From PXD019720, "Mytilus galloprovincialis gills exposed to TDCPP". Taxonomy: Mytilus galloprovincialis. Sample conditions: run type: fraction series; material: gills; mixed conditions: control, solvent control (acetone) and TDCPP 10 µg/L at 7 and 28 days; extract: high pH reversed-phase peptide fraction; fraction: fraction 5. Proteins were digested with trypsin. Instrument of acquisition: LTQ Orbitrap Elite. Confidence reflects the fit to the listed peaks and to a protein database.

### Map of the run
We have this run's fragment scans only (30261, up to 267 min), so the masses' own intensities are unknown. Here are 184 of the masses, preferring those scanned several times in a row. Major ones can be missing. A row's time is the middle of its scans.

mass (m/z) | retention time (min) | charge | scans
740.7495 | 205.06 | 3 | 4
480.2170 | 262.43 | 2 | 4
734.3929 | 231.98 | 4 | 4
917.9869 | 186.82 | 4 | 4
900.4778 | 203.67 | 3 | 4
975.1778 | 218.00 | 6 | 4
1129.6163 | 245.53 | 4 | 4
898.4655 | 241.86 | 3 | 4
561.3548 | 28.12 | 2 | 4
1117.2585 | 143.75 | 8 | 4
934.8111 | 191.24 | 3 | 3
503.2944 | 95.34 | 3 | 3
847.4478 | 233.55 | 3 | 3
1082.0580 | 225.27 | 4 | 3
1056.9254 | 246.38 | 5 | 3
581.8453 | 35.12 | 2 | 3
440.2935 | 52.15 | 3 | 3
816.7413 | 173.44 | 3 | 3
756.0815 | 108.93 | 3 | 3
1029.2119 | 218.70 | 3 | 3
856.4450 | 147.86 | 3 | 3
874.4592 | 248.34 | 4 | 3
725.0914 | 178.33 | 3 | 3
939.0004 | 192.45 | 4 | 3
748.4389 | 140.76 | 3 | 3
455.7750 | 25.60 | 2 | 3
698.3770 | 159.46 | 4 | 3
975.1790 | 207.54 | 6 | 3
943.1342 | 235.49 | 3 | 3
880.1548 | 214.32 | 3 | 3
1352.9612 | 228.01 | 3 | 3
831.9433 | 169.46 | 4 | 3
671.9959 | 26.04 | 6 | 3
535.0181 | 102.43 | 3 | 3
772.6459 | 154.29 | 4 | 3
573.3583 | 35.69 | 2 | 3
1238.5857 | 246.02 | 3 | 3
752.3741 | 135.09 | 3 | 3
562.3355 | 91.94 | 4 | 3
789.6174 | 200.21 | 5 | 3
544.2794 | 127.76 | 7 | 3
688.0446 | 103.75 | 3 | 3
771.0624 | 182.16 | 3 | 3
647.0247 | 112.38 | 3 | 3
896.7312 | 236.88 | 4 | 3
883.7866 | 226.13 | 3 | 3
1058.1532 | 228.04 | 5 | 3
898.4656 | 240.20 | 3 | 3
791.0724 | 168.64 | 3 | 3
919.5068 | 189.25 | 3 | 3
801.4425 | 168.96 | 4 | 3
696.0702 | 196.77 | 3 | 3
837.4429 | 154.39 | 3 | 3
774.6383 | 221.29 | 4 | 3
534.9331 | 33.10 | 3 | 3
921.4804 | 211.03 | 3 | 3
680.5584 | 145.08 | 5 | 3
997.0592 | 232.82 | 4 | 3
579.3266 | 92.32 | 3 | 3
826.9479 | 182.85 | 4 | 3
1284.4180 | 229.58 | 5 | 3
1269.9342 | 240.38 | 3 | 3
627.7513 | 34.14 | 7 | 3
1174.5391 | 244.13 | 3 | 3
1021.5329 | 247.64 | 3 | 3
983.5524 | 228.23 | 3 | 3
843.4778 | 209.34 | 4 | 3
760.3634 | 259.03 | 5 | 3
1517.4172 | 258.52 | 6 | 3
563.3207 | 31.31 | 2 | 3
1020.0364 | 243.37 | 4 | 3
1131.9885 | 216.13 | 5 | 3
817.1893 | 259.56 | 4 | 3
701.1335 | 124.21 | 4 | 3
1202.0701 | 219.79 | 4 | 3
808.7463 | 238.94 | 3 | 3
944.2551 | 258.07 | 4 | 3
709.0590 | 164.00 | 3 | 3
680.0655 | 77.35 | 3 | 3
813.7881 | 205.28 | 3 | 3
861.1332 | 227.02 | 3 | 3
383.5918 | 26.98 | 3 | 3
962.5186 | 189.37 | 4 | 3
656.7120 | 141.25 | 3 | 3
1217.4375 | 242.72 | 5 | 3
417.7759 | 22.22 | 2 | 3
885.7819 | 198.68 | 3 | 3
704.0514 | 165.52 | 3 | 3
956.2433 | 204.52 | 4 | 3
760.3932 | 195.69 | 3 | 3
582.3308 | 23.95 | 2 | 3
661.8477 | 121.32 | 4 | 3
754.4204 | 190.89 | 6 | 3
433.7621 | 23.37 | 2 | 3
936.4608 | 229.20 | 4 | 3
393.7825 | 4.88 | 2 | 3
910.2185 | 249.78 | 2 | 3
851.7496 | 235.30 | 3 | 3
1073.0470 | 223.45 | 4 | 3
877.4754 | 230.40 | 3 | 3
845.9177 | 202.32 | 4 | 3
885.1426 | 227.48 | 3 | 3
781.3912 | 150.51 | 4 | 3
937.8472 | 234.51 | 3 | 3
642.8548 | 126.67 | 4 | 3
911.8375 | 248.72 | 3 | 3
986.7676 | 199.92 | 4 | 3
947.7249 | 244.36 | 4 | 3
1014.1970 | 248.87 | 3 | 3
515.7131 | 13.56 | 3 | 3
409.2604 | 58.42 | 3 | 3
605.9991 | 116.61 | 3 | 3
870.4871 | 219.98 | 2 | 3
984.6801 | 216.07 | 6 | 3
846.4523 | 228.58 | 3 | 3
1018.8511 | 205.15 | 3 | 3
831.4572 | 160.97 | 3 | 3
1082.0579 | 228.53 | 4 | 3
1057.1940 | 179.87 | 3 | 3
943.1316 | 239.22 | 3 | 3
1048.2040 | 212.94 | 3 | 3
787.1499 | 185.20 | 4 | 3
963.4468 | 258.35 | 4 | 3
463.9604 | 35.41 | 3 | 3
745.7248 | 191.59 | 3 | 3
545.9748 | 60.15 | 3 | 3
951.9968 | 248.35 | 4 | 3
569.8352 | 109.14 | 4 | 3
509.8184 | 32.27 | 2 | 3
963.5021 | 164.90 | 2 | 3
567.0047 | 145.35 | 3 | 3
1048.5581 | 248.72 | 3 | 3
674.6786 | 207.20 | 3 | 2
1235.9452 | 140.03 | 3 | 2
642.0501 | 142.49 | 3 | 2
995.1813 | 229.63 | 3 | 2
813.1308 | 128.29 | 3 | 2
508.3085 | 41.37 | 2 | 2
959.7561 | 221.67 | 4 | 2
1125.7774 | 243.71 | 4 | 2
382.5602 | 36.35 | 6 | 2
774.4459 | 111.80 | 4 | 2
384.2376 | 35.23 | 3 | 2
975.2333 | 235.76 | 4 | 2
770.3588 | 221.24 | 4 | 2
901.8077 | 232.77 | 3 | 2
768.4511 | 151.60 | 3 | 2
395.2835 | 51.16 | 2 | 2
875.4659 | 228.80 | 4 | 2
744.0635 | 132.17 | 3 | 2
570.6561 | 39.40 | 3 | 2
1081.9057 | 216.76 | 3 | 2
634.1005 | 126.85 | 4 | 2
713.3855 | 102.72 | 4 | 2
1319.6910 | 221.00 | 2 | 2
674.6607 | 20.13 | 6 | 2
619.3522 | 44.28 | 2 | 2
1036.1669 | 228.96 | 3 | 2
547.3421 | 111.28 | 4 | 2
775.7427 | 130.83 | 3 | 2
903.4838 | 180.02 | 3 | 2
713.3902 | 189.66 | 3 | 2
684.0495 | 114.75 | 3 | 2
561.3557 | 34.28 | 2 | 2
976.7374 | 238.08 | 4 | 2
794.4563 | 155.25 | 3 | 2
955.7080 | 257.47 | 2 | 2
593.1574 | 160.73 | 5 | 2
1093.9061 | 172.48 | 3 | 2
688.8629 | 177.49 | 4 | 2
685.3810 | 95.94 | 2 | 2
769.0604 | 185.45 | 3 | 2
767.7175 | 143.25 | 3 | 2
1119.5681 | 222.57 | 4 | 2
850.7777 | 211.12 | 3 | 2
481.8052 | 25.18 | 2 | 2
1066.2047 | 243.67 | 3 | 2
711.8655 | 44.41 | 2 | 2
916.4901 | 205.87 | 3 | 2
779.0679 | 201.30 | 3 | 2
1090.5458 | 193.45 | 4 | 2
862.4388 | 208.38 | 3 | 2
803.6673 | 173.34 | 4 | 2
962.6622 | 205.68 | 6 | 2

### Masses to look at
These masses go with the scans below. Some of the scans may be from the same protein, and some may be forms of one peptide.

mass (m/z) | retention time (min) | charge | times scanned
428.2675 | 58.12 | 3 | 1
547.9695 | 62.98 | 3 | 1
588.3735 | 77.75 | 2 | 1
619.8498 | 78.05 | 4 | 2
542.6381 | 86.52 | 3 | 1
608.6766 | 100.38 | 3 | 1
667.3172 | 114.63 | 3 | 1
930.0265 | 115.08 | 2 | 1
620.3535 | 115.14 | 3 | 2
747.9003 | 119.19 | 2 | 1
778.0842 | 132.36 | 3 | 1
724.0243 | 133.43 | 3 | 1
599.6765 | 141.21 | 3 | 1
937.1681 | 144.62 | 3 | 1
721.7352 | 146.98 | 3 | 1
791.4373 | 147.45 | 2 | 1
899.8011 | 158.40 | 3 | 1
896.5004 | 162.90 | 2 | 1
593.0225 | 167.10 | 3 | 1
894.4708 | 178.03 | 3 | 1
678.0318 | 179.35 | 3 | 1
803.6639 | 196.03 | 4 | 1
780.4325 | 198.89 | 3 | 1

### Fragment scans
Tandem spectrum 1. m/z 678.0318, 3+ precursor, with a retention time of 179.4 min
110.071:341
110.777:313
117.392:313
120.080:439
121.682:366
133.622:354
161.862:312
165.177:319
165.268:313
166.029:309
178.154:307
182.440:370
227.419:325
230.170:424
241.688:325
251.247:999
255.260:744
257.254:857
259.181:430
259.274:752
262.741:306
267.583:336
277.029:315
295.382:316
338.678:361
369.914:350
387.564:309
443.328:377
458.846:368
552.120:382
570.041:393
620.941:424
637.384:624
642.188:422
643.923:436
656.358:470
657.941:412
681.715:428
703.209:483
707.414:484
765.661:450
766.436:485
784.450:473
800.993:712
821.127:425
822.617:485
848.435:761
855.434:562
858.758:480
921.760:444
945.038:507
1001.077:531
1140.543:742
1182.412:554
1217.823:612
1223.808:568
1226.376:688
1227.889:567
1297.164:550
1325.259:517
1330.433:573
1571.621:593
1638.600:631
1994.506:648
Assigned peaks:
848.435 b6
637.384 y3
784.450 y4
120.080 immonium F
230.170 cleaved tag
Proposed peptide: (tmt)-FVAEDGAETVFNFK(tmt) (about even)

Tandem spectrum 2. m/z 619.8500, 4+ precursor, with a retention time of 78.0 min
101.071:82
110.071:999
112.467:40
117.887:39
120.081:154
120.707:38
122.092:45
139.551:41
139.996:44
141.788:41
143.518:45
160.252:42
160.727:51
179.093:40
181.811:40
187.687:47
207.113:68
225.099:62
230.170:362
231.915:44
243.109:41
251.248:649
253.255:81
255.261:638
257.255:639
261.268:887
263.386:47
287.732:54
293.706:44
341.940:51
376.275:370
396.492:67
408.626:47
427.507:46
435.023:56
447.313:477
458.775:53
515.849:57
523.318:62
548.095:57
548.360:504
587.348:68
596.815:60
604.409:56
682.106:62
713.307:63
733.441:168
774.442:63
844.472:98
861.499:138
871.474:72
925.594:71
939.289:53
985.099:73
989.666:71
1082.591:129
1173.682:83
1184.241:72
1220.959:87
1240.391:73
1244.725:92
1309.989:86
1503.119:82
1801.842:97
Assigned peaks:
110.071 immonium H
548.360 y3
447.313 y2
376.275 y1
230.170 cleaved tag
733.441 y5
120.081 immonium F
861.499 y6
844.472 y6-17
1244.725 b7
1173.682 b6
101.071 immonium Q
587.348 b6^2
523.318 b5^2
Proposed peptide: (tmt)-ELK(tmt)TDQAHSFQNATAK(tmt) (almost certain)

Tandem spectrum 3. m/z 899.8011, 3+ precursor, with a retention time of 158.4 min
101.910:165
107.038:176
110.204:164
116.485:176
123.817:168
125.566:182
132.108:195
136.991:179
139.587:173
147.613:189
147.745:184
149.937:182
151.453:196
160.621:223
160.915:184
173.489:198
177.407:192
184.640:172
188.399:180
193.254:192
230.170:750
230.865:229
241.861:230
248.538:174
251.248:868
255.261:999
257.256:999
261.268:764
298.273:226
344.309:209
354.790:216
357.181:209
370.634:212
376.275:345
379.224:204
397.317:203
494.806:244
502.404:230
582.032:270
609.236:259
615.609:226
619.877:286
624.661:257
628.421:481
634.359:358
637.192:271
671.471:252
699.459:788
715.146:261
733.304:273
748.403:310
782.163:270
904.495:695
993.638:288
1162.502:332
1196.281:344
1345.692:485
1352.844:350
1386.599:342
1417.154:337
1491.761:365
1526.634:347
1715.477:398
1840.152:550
Assigned peaks:
699.459 b5
230.170 cleaved tag
904.495 y6
628.421 b4
634.359 y3
376.275 y1
748.403 y4
Proposed peptide: (tmt)-VVISAPSSDSPMFVM(ox)GVNEEK(tmt) (about even) / (tmt)-VVISAPSSDSPM(ox)FVMGVNEEK(tmt) (less likely)
The doubt is over which residue is modified.

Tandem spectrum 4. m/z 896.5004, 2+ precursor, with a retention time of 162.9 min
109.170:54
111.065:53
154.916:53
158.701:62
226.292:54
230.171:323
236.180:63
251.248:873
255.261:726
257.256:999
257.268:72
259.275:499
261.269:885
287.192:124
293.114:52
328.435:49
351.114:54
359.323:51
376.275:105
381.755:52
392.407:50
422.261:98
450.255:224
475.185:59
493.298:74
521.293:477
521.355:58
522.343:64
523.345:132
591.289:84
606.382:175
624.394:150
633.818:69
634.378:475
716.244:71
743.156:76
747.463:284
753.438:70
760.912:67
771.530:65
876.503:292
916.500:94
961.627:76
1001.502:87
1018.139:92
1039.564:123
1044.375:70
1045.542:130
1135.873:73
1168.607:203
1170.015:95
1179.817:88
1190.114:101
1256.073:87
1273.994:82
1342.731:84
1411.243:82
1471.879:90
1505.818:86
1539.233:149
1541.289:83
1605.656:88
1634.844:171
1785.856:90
Assigned peaks:
521.293 b3
634.378 b4
230.171 cleaved tag
876.503 b6
747.463 b5
450.255 b2
1168.607 b8
606.382 y3-18
624.394 y3
523.345 y2
1045.542 y6
287.192 b1
1039.564 b7
376.275 y1
422.261 a2
916.500 y5
1505.818 y10
1342.731 y9
493.298 a3
753.438 y4
Proposed peptide: (tmt)-GYALIEYETFK(tmt) (almost certain)

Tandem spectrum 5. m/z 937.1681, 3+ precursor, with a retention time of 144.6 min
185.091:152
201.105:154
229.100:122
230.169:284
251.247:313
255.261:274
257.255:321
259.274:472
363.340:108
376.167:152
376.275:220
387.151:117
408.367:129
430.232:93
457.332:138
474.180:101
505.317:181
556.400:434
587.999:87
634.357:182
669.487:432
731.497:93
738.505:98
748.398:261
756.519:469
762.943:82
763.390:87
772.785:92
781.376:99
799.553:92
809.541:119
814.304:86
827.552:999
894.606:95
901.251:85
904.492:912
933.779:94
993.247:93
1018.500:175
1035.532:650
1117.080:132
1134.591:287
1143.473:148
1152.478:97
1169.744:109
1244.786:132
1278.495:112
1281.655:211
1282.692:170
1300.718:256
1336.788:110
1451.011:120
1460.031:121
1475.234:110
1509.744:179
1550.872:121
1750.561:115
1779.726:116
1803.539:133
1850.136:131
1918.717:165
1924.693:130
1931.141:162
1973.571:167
Assigned peaks:
827.552 b6
904.492 y6
1035.532 y7
756.519 b5
556.400 b3
669.487 b4
1134.591 y8
230.169 cleaved tag
748.398 y4
1300.718 b11
376.275 y1
1281.655 y9
634.357 y3
505.317 y2
1509.744 y11
1018.500 y7-17
201.105 PM-28 internal
185.091 PS internal
376.167 PMF internal
457.332 b2
229.100 PM internal
809.541 b6-18
387.151 PSSD internal
474.180 PSSDS internal
738.505 b5-18
799.553 a6
Proposed peptide: K(tmt)VVISAPSSDSPMFVMGVNEEK(tmt) (almost certain)

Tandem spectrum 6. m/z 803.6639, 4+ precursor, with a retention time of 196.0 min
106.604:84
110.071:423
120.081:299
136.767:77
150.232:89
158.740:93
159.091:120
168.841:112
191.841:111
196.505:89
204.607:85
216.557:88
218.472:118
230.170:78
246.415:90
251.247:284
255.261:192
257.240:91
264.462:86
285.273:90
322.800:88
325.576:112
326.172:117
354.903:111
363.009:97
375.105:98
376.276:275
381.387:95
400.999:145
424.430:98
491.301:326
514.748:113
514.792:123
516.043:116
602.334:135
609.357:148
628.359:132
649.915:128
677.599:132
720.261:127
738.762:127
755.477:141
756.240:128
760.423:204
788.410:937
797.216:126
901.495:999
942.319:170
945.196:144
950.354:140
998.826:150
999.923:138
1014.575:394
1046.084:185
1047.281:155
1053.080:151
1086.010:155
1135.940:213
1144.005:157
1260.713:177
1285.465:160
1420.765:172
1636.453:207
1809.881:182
Assigned peaks:
901.495 b6
788.410 b5
110.071 immonium H
1014.575 b7
491.301 y2
120.081 immonium F
376.276 y1
1260.713 b9
602.334 b4
628.359 y3
159.091 immonium W
230.170 cleaved tag
Proposed peptide: (tmt)-SVEGWILFVTGVHEEAQEDDIHDK(tmt) (highly likely)

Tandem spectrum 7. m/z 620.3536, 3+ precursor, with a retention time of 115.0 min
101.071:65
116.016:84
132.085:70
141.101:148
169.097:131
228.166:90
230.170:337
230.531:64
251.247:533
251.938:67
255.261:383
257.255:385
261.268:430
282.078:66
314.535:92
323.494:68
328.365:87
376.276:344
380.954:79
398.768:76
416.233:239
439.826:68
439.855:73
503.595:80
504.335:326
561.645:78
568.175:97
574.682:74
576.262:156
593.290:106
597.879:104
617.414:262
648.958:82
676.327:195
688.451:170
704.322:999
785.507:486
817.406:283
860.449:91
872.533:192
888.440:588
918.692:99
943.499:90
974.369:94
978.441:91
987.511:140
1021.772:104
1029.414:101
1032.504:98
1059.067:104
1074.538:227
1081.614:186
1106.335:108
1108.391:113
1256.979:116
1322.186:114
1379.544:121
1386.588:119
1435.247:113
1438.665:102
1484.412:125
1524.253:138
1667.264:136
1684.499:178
Assigned peaks:
704.322 b4
888.440 b6
785.507 y5
376.276 y1
230.170 cleaved tag
504.335 y2
817.406 b5
617.414 y3
416.233 b2
1074.538 b8
676.327 a4
872.533 y6
688.451 y4
576.262 b3
987.511 b7
860.449 a6
101.071 immonium Q
Proposed peptide: (tmt)-ADC(cam)QLAVSPAIQK(tmt) (almost certain)

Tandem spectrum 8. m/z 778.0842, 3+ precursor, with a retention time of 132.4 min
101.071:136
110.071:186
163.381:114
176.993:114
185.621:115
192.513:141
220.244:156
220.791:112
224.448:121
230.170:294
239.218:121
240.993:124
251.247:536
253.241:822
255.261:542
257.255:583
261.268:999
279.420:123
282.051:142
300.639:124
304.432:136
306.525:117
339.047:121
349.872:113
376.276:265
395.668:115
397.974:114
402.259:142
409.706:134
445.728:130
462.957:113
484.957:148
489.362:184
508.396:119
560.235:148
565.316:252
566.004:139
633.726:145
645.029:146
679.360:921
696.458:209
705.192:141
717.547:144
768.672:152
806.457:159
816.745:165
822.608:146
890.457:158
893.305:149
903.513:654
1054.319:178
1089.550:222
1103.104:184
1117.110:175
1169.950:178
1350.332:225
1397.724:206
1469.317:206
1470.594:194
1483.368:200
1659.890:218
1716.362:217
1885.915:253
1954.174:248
Assigned peaks:
679.360 b4
903.513 y6
230.170 cleaved tag
376.276 y1
565.316 b3
489.362 y2
806.457 y5
890.457 b6
402.259 b2
101.071 immonium Q
Proposed peptide: (tmt)-ATYNPNISPQNPGEMLK(tmt) (almost certain)

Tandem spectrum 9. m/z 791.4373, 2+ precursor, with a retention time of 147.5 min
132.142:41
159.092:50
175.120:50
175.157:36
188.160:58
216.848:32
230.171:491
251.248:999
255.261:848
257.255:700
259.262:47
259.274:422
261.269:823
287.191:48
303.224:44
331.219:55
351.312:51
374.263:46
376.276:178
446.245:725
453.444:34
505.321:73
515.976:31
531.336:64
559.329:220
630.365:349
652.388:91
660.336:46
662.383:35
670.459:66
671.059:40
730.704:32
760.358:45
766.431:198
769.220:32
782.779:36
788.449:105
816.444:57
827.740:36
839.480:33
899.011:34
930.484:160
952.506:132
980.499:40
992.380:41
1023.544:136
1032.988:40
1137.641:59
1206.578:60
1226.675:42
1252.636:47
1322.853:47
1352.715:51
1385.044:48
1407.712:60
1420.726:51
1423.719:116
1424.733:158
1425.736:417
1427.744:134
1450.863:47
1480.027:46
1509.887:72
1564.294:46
Assigned peaks:
446.245 b2
230.171 cleaved tag
630.365 b4
559.329 b3
766.431 y4
376.276 y1
930.484 b6
1023.544 y6
952.506 y5
788.449 a5
652.388 y3
505.321 y2
531.336 a3
816.444 b5
331.219 b1
159.092 immonium W
303.224 a1
Proposed peptide: (tmt)-TDIAWNFEK(tmt) (almost certain)

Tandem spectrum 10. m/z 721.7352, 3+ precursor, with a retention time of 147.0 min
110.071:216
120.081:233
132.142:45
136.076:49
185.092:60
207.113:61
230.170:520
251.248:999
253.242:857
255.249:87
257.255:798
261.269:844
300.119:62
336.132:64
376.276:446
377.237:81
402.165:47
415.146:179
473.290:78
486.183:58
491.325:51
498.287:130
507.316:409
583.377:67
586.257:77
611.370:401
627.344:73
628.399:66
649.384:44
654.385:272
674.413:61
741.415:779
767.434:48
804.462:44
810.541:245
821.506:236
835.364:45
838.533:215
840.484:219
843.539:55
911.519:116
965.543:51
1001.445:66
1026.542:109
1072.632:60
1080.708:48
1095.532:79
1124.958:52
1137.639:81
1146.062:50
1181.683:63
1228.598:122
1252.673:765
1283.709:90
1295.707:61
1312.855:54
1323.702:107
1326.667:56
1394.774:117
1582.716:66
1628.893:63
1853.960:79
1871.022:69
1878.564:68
Assigned peaks:
741.415 y4
1252.673 b9
230.170 cleaved tag
376.276 y1
507.316 y2
611.370 b3-17
654.385 y3
810.541 a5
821.506 b5-17
120.081 immonium F
840.484 y5
838.533 b5
415.146 PSDD internal
498.287 b2-17
1228.598 y9
911.519 y6
1026.542 y7
1323.702 b10
1137.639 b8
628.399 b3
300.119 PSD internal
1295.707 a10
486.183 PSDDA internal
Proposed peptide: (tmt)-ERLPLPSDDAVSFMK(tmt) (almost certain)

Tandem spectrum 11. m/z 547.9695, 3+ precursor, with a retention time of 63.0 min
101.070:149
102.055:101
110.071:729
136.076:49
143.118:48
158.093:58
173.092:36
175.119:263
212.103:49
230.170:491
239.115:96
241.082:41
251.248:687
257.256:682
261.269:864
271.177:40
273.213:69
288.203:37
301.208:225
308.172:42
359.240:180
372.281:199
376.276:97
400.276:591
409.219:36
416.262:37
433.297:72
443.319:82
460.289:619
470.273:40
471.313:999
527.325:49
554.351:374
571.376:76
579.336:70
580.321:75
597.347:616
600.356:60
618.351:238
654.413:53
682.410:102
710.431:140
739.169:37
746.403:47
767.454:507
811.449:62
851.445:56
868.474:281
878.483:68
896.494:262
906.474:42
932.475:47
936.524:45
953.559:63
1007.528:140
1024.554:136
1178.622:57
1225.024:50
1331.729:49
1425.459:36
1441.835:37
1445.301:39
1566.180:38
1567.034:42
Assigned peaks:
471.313 b3
110.071 immonium H
460.289 y4
597.347 y5
400.276 b2
767.454 y7
230.170 cleaved tag
554.351 b4-64
868.474 b7-64
175.119 y1
896.494 y8
618.351 b4
301.208 b1
372.281 a2
359.240 y3
101.070 immonium Q
1007.528 y9-17
710.431 y6
1024.554 y9
682.410 b5-64
102.055 immonium E
239.115 HT internal
443.319 a3
580.321 y5-17
579.336 y5-18
273.213 a1
878.483 y8-18
811.449 b6-64
158.093 y1-17
1178.622 y11-64
932.475 b7
746.403 b5
308.172 GLH internal
271.177 y2-17
288.203 y2
173.092 TA internal
409.219 GLHT internal
Proposed peptide: (tmt)-AVAM(ox)QEGLHTAIR (almost certain)

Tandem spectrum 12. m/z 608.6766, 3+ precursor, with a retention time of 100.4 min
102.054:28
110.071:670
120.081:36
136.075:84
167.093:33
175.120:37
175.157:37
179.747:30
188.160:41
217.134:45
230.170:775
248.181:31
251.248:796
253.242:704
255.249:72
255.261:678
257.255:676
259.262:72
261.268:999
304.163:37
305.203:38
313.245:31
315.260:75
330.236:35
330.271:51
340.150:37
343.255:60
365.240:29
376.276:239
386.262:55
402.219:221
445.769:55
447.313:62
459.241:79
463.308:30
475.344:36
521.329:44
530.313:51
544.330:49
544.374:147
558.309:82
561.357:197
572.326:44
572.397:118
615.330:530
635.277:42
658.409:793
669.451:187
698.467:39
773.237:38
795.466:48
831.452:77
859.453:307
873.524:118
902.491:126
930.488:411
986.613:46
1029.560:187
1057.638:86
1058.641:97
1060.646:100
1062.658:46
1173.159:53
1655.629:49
Assigned peaks:
658.409 y4
230.170 cleaved tag
110.071 immonium H
615.330 b5
930.488 b8
859.453 b7
376.276 y1
402.219 b2
561.357 y3
1029.560 b9
902.491 a8
558.309 b4
459.241 b3
831.452 a7
447.313 y2
530.313 a4
544.330 y3-17
795.466 y5
120.081 immonium F
Proposed peptide: (tmt)-GN(deam)GVGPFAVHPNAK(tmt) (almost certain)

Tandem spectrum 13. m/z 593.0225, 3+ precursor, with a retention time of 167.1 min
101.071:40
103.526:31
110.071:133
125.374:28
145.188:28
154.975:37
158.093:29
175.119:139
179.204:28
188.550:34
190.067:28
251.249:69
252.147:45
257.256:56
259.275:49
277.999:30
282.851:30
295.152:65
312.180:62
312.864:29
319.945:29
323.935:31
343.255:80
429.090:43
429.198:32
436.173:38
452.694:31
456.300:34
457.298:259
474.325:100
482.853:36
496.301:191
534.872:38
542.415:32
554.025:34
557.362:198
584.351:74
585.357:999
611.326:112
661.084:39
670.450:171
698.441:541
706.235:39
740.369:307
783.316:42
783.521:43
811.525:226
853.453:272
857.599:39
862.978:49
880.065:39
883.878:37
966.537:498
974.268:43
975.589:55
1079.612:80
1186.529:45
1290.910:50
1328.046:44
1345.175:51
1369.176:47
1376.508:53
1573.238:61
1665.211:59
Assigned peaks:
585.357 b3
698.441 b4
966.537 y8
740.369 y6
853.453 y7
457.298 b2
811.525 b5
557.362 a3
496.301 y4
670.450 a4
175.119 y1
110.071 immonium H
611.326 y5
343.255 b1
1079.612 y9
295.152 y2-17
312.180 y2
101.071 immonium Q
429.198 LEDA internal
158.093 y1-17
Proposed peptide: (tmt)-INQIILLEDAIHR (almost certain)

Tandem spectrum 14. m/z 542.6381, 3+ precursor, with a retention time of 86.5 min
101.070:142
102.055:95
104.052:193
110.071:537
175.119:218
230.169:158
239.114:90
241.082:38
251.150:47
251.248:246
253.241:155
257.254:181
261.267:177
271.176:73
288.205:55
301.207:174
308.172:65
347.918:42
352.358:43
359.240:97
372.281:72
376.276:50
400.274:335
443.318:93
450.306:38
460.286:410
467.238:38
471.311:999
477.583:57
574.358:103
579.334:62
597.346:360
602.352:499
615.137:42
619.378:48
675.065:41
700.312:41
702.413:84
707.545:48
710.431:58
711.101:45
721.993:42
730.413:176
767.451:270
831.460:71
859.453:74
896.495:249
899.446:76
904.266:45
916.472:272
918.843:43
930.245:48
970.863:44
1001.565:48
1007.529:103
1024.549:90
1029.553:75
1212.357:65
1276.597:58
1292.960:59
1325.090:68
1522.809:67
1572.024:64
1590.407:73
Compared with scan 11, this peptide measures about 15.99 Da lighter. Shared peaks include scan 11's y2, y3, y4, y5, y6, y7, y8 and y9. Shifted by that mass: scan 11's b4 to 602.352, b5 to 730.413, b7 to 916.472.
Assigned peaks:
471.311 b3
110.071 immonium H
602.352 b4
460.286 y4
597.346 y5
400.274 b2
916.472 b7
767.451 y7
896.495 y8
175.119 y1
104.052 immonium M
730.413 b5
301.207 b1
230.169 cleaved tag
101.070 immonium Q
574.358 a4
1007.529 y9-17
359.240 y3
102.055 immonium E
443.318 a3
1024.549 y9
239.114 HT internal
702.413 a5
899.446 b7-17
1029.553 b8
859.453 b6
271.176 y2-17
372.281 a2
831.460 a6
308.172 GLH internal
579.334 y5-18
710.431 y6
288.205 y2
1001.565 a8
251.150 LH internal
Proposed peptide: (tmt)-AVAMQEGLHTAIR (almost certain)

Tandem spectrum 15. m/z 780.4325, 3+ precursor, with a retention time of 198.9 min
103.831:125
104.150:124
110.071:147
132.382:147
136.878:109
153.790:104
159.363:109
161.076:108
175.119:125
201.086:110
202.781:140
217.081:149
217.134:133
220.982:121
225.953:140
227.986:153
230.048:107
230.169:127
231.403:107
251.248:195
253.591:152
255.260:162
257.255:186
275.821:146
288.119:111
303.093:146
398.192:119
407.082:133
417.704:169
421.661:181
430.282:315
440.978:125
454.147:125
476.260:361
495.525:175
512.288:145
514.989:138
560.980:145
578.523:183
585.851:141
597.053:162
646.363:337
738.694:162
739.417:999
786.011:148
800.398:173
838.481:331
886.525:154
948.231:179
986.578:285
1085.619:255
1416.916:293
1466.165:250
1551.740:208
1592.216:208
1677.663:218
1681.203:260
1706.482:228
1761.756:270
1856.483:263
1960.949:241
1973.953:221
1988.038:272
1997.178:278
Assigned peaks:
739.417 b5
476.260 y4
646.363 y6
838.481 b6
430.282 b2
986.578 y9
230.169 cleaved tag
175.119 y1
288.119 TDA internal
Proposed peptide: (tmt)-SLPPDVTDAEVVQLGIPFGR (highly likely)

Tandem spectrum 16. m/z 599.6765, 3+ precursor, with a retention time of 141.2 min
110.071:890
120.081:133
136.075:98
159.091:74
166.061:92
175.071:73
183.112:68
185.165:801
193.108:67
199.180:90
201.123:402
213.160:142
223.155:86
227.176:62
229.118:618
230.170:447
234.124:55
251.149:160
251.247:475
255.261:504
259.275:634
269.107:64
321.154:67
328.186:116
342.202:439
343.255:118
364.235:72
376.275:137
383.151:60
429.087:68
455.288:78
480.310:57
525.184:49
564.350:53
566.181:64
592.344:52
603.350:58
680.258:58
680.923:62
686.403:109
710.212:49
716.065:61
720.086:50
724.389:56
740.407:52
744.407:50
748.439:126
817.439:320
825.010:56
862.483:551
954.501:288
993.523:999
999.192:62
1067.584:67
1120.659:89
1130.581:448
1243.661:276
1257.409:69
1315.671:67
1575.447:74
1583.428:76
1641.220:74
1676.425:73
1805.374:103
Assigned peaks:
993.523 y7
110.071 immonium H
185.165 a2
862.483 y6
1130.581 y8
230.170 cleaved tag
342.202 IDL internal
1243.661 y9
213.160 b2
748.439 y5
328.186 b3
686.403 NK(tmt)VD internal
455.288 IDLL internal
364.235 LLH internal
383.151 HMN internal
603.350 MNK(tmt) internal
740.407 HMNK(tmt) internal
Proposed peptide: VIDLLLHMNK(tmt)VDSA (almost certain)

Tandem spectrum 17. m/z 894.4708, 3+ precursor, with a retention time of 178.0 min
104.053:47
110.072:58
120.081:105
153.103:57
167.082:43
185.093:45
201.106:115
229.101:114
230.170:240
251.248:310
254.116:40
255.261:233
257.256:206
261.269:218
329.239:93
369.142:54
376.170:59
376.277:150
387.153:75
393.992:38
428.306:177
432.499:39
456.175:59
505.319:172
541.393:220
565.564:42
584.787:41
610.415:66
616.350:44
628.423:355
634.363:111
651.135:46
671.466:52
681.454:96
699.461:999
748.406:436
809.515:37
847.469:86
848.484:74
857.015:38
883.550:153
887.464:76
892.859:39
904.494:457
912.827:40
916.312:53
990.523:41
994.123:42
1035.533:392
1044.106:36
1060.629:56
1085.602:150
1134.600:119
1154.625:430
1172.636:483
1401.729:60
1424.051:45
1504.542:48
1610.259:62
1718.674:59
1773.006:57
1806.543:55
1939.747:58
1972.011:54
Relative to scan 5, the neutral mass is about 128.09 Da lighter. The peaks in common include that scan's y1, y2, y3, y4, y6, y7 and y8. Moved by the same mass: scan 5's b2 to 329.239 (b1 here), b3 to 428.306 (b2 here), b4 to 541.393 (b3 here), b5 to 628.423 (b4 here), b6 to 699.461 (b5 here).
Assigned peaks:
699.461 b5
1172.636 b10
904.494 y6
748.406 y4
1154.625 b10-18
1035.533 y7
628.423 b4
230.170 cleaved tag
541.393 b3
428.306 b2
505.319 y2
883.550 b7
1085.602 b9
376.277 y1
1134.600 y8
201.106 PM-28 internal
229.101 PM internal
634.363 y3
120.081 immonium F
681.454 b5-18
329.239 b1
847.469 y5
887.464 y6-17
387.153 PSSD internal
610.415 b4-18
376.170 PMF internal
671.466 a5
104.053 immonium M
185.093 PS internal
616.350 y3-18
167.082 PS-18 internal
Proposed peptide: (tmt)-VVISAPSSDSPMFVMGVNEEK(tmt) (almost certain)

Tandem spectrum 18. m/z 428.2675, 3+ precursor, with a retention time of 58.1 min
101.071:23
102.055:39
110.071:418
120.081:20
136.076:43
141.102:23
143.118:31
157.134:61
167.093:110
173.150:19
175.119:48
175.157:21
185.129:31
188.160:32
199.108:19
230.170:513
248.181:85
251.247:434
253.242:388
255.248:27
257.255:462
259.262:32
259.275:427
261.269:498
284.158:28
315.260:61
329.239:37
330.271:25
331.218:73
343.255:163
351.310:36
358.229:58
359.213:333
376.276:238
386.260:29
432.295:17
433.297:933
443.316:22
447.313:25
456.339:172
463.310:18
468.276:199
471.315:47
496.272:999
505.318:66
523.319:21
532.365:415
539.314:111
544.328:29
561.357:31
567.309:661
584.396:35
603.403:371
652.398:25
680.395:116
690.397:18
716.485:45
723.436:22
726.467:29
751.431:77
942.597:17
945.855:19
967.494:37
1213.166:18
Assigned peaks:
496.272 b2
433.297 y2
567.309 b3
230.170 cleaved tag
110.071 immonium H
532.365 y3
603.403 y4
359.213 b1
376.276 y1
468.276 a2
680.395 b4
539.314 a3
751.431 b5
331.218 a1
157.134 AL-28 internal
716.485 y5
102.055 immonium E
185.129 AL internal
284.158 b3^2
652.398 a4
723.436 a5
Proposed peptide: (tmt)-EHALAVGK(tmt) (almost certain)

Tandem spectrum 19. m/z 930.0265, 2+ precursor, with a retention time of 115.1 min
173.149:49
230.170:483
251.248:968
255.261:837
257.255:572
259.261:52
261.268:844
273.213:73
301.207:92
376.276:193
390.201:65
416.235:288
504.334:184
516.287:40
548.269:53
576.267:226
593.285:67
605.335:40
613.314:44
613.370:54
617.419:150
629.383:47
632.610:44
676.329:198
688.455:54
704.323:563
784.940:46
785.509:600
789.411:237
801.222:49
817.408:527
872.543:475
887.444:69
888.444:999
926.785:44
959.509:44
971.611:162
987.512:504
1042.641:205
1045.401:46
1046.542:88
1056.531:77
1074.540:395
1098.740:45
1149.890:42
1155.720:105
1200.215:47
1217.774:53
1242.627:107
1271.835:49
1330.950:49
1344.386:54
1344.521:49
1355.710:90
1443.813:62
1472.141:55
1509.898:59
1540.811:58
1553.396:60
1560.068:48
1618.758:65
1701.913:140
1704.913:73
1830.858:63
The same neutral mass as scan 7, in a different charge state and at about the same time. Recurring here: scan 7's b7, b8, y1, y2, y3, y4, y5 and y6.
Assigned peaks:
888.444 b6
785.509 y5
704.323 b4
817.408 b5
987.512 b7
230.170 cleaved tag
872.543 y6
1074.540 b8
416.235 b2
789.411 a5
576.267 b3
1042.641 y8
676.329 a4
376.276 y1
504.334 y2
971.611 y7
617.419 y3
1242.627 b10
1155.720 y9
301.207 b1
1355.710 b11
1046.542 a8
1056.531 b8-18
273.213 a1
1443.813 y11
688.455 y4
548.269 a3
Proposed peptide: (tmt)-ADC(cam)QLAVSPAIQK(tmt) (almost certain)

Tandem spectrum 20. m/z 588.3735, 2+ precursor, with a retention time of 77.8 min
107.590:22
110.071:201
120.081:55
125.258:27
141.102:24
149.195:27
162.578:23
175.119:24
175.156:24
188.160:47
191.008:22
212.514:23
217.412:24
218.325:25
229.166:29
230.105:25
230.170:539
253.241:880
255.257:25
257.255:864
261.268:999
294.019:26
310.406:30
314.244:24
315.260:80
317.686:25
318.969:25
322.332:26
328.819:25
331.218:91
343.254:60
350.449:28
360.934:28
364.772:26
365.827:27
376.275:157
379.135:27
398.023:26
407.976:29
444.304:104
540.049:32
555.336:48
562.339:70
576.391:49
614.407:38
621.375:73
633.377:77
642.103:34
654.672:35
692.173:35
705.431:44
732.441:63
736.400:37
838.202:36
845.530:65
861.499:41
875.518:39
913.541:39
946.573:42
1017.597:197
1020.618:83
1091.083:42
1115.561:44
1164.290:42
Assigned peaks:
230.170 cleaved tag
376.275 y1
444.304 b2
331.218 b1
633.377 y4
562.339 y3
845.530 y6
732.441 y5
614.407 b4
Proposed peptide: (tmt)-TIVAEGK(tmt) (highly likely)

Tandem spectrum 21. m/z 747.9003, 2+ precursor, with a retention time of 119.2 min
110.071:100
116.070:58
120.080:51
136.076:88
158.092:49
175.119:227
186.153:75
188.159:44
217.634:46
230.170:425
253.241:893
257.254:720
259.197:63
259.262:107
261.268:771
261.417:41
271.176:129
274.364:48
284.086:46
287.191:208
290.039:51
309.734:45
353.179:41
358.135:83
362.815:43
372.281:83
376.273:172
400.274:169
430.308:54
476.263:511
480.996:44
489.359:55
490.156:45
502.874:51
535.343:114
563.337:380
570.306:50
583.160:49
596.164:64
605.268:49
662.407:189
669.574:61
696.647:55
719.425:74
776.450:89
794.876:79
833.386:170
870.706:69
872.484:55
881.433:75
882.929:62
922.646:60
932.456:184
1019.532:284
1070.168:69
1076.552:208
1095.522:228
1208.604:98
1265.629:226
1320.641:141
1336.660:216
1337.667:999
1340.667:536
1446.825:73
Assigned peaks:
476.263 y4
230.170 cleaved tag
563.337 b3
1019.532 b8
1095.522 y10
175.119 y1
1076.552 b9
287.191 b1
662.407 b4
932.456 y9
833.386 y8
400.274 b2
271.176 y2-17
535.343 a3
1208.604 y11
776.450 b6
136.076 immonium Y
372.281 a2
358.135 GGQD internal
719.425 b5
259.197 a1
158.092 y1-17
Proposed peptide: (tmt)-GLYVGGQDGMLR (almost certain)

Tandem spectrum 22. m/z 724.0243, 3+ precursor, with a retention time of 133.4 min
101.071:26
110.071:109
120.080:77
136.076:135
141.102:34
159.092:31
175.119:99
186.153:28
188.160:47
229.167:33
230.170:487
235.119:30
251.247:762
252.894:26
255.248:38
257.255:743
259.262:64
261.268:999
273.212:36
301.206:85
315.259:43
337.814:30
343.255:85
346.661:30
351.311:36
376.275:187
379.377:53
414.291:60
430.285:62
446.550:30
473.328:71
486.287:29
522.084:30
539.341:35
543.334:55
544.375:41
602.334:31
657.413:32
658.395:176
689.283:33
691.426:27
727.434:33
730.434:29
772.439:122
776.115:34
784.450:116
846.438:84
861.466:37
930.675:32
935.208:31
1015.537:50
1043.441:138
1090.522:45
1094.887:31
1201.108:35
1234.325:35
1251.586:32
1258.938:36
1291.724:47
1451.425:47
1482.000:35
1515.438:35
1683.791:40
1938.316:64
Assigned peaks:
230.170 cleaved tag
658.395 b4
1043.441 y8
136.076 immonium Y
772.439 b5
175.119 y1
343.255 b1
430.285 b2
315.259 a1
101.071 immonium Q
Proposed peptide: (tmt)-LSLDNQNIYNGC(cam)C(cam)TLR (more likely than not)

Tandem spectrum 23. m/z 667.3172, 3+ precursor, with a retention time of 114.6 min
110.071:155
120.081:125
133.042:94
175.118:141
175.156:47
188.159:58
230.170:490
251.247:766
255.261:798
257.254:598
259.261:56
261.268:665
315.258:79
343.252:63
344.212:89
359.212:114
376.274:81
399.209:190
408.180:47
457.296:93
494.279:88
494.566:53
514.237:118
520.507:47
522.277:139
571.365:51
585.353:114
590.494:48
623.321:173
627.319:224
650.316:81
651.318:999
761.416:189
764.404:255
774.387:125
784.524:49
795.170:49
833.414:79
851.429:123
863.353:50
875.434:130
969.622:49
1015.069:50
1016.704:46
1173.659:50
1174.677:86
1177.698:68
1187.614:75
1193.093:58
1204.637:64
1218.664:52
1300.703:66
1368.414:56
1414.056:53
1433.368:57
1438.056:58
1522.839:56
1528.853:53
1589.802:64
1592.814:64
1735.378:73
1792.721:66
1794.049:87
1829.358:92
Assigned peaks:
651.318 b3
230.170 cleaved tag
764.404 b4
627.319 y5
399.209 y3
623.321 a3
110.071 immonium H
175.118 y1
522.277 b2
875.434 y7
120.081 immonium F
774.387 y6
851.429 b5
514.237 y4
359.212 b1
133.042 immonium C(cam)
494.279 a2
833.414 b5-18
Proposed peptide: (tmt)-EYEISC(cam)NTFLDSHR (almost certain)

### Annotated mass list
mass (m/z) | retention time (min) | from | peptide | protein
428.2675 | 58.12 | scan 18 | (tmt)-EHALAVGK(tmt) | PUA domain protein (A0A8B6BM23)
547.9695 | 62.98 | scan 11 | (tmt)-AVAM(ox)QEGLHTAIR | Formimidoyltransferase-cyclodeaminase (A0A8B6BG81)
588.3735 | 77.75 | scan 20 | (tmt)-TIVAEGK(tmt) | PUA domain protein (A0A8B6BM23)
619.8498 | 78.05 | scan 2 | (tmt)-ELK(tmt)TDQAHSFQNATAK(tmt) | Polypyrimidine tract-binding protein 1 (A0A8B6BKT4)
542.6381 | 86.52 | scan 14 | (tmt)-AVAMQEGLHTAIR | Formimidoyltransferase-cyclodeaminase (A0A8B6BG81)
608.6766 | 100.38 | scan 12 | (tmt)-GN(deam)GVGPFAVHPNAK(tmt) | Cilia- and flagella-associated protein 43 (A0A8B6DYY6)
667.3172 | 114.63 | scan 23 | (tmt)-EYEISC(cam)NTFLDSHR | Cilia- and flagella-associated protein 161 (A0A8B6F3H7)
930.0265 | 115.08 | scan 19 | (tmt)-ADC(cam)QLAVSPAIQK(tmt) | Cilia- and flagella-associated protein 161 (A0A8B6F3H7)
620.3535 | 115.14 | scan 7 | (tmt)-ADC(cam)QLAVSPAIQK(tmt) | Cilia- and flagella-associated protein 161 (A0A8B6F3H7)
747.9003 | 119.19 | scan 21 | (tmt)-GLYVGGQDGMLR | Cilia- and flagella-associated protein 43 (A0A8B6DYY6)
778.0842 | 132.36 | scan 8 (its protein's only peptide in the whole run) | (tmt)-ATYNPNISPQNPGEMLK(tmt) | Glucosamine 6-phosphate N-acetyltransferase (A0A8B6DQR7) (rests on one peptide)
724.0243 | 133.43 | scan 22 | (tmt)-LSLDNQNIYNGC(cam)C(cam)TLR (uncertain) | Polypyrimidine tract-binding protein 1 (A0A8B6BKT4), if the peptide is right
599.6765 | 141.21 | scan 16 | VIDLLLHMNK(tmt)VDSA | Glyceraldehyde-3-phosphate dehydrogenase (A0A8B6DZ81)
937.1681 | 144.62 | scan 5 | K(tmt)VVISAPSSDSPMFVMGVNEEK(tmt) | Glyceraldehyde-3-phosphate dehydrogenase (A0A8B6DZ81)
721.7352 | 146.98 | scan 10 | (tmt)-ERLPLPSDDAVSFMK(tmt) | Glutathione peroxidase (F1DRM2)
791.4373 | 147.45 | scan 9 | (tmt)-TDIAWNFEK(tmt) | Glutathione peroxidase (F1DRM2)
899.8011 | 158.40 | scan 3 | (tmt)-VVISAPSSDSPMFVM(ox)GVNEEK(tmt) (site uncertain) | Glyceraldehyde-3-phosphate dehydrogenase (A0A8B6DZ81)
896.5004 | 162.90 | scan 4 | (tmt)-GYALIEYETFK(tmt) | RNA-binding protein 8A (A0A8B6DT66)
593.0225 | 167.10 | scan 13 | (tmt)-INQIILLEDAIHR | Cilia- and flagella-associated protein 43 (A0A8B6DYY6)
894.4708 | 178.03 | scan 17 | (tmt)-VVISAPSSDSPMFVMGVNEEK(tmt) | Glyceraldehyde-3-phosphate dehydrogenase (A0A8B6DZ81)
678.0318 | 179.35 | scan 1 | (tmt)-FVAEDGAETVFNFK(tmt) (uncertain) | Cilia- and flagella-associated protein 43 (A0A8B6DYY6), if the peptide is right
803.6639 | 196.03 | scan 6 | (tmt)-SVEGWILFVTGVHEEAQEDDIHDK(tmt) | RNA-binding protein 8A (A0A8B6DT66)
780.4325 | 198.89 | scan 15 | (tmt)-SLPPDVTDAEVVQLGIPFGR | Polypyrimidine tract-binding protein 1 (A0A8B6BKT4)

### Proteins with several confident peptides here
- Scans 2 and 15: 2 peptides of Polypyrimidine tract-binding protein 1 (MGAL_10B090586, A0A8B6BKT4). These scans cover residues 86-105 and 156-171 of its 607 residues. Scan 22 may belong here too.
- Scans 3, 5, 16 and 17: 3 peptides of Glyceraldehyde-3-phosphate dehydrogenase (MGAL_10B004219, A0A8B6DZ81). These scans cover residues 116-137 and 322-335 of its 335 residues.
- Scans 4 and 6: 2 peptides of RNA-binding protein 8A (MGAL_10B084074, A0A8B6DT66). These scans cover residues 70-93 and 116-126 of its 170 residues.
- Scans 7, 19 and 23: 2 peptides of Cilia- and flagella-associated protein 161 (MGAL_10B009340, A0A8B6F3H7). These scans cover residues 91-103 and 246-259 of its 293 residues.
- Scans 9 and 10: 2 peptides of Glutathione peroxidase (F1DRM2). These scans cover residues 129-143 and 156-164 of its 199 residues.
- Scans 12, 13 and 21: 3 peptides of Cilia- and flagella-associated protein 43 (MGAL_10B058930, A0A8B6DYY6). These scans cover residues 52-65, 338-349 and 1061-1073 of its 1732 residues. Scan 1 may belong here too.
- Scans 18 and 20: 2 peptides of PUA domain protein (MGAL_10B037976, A0A8B6BM23). These scans cover residues 134-148 of its 182 residues.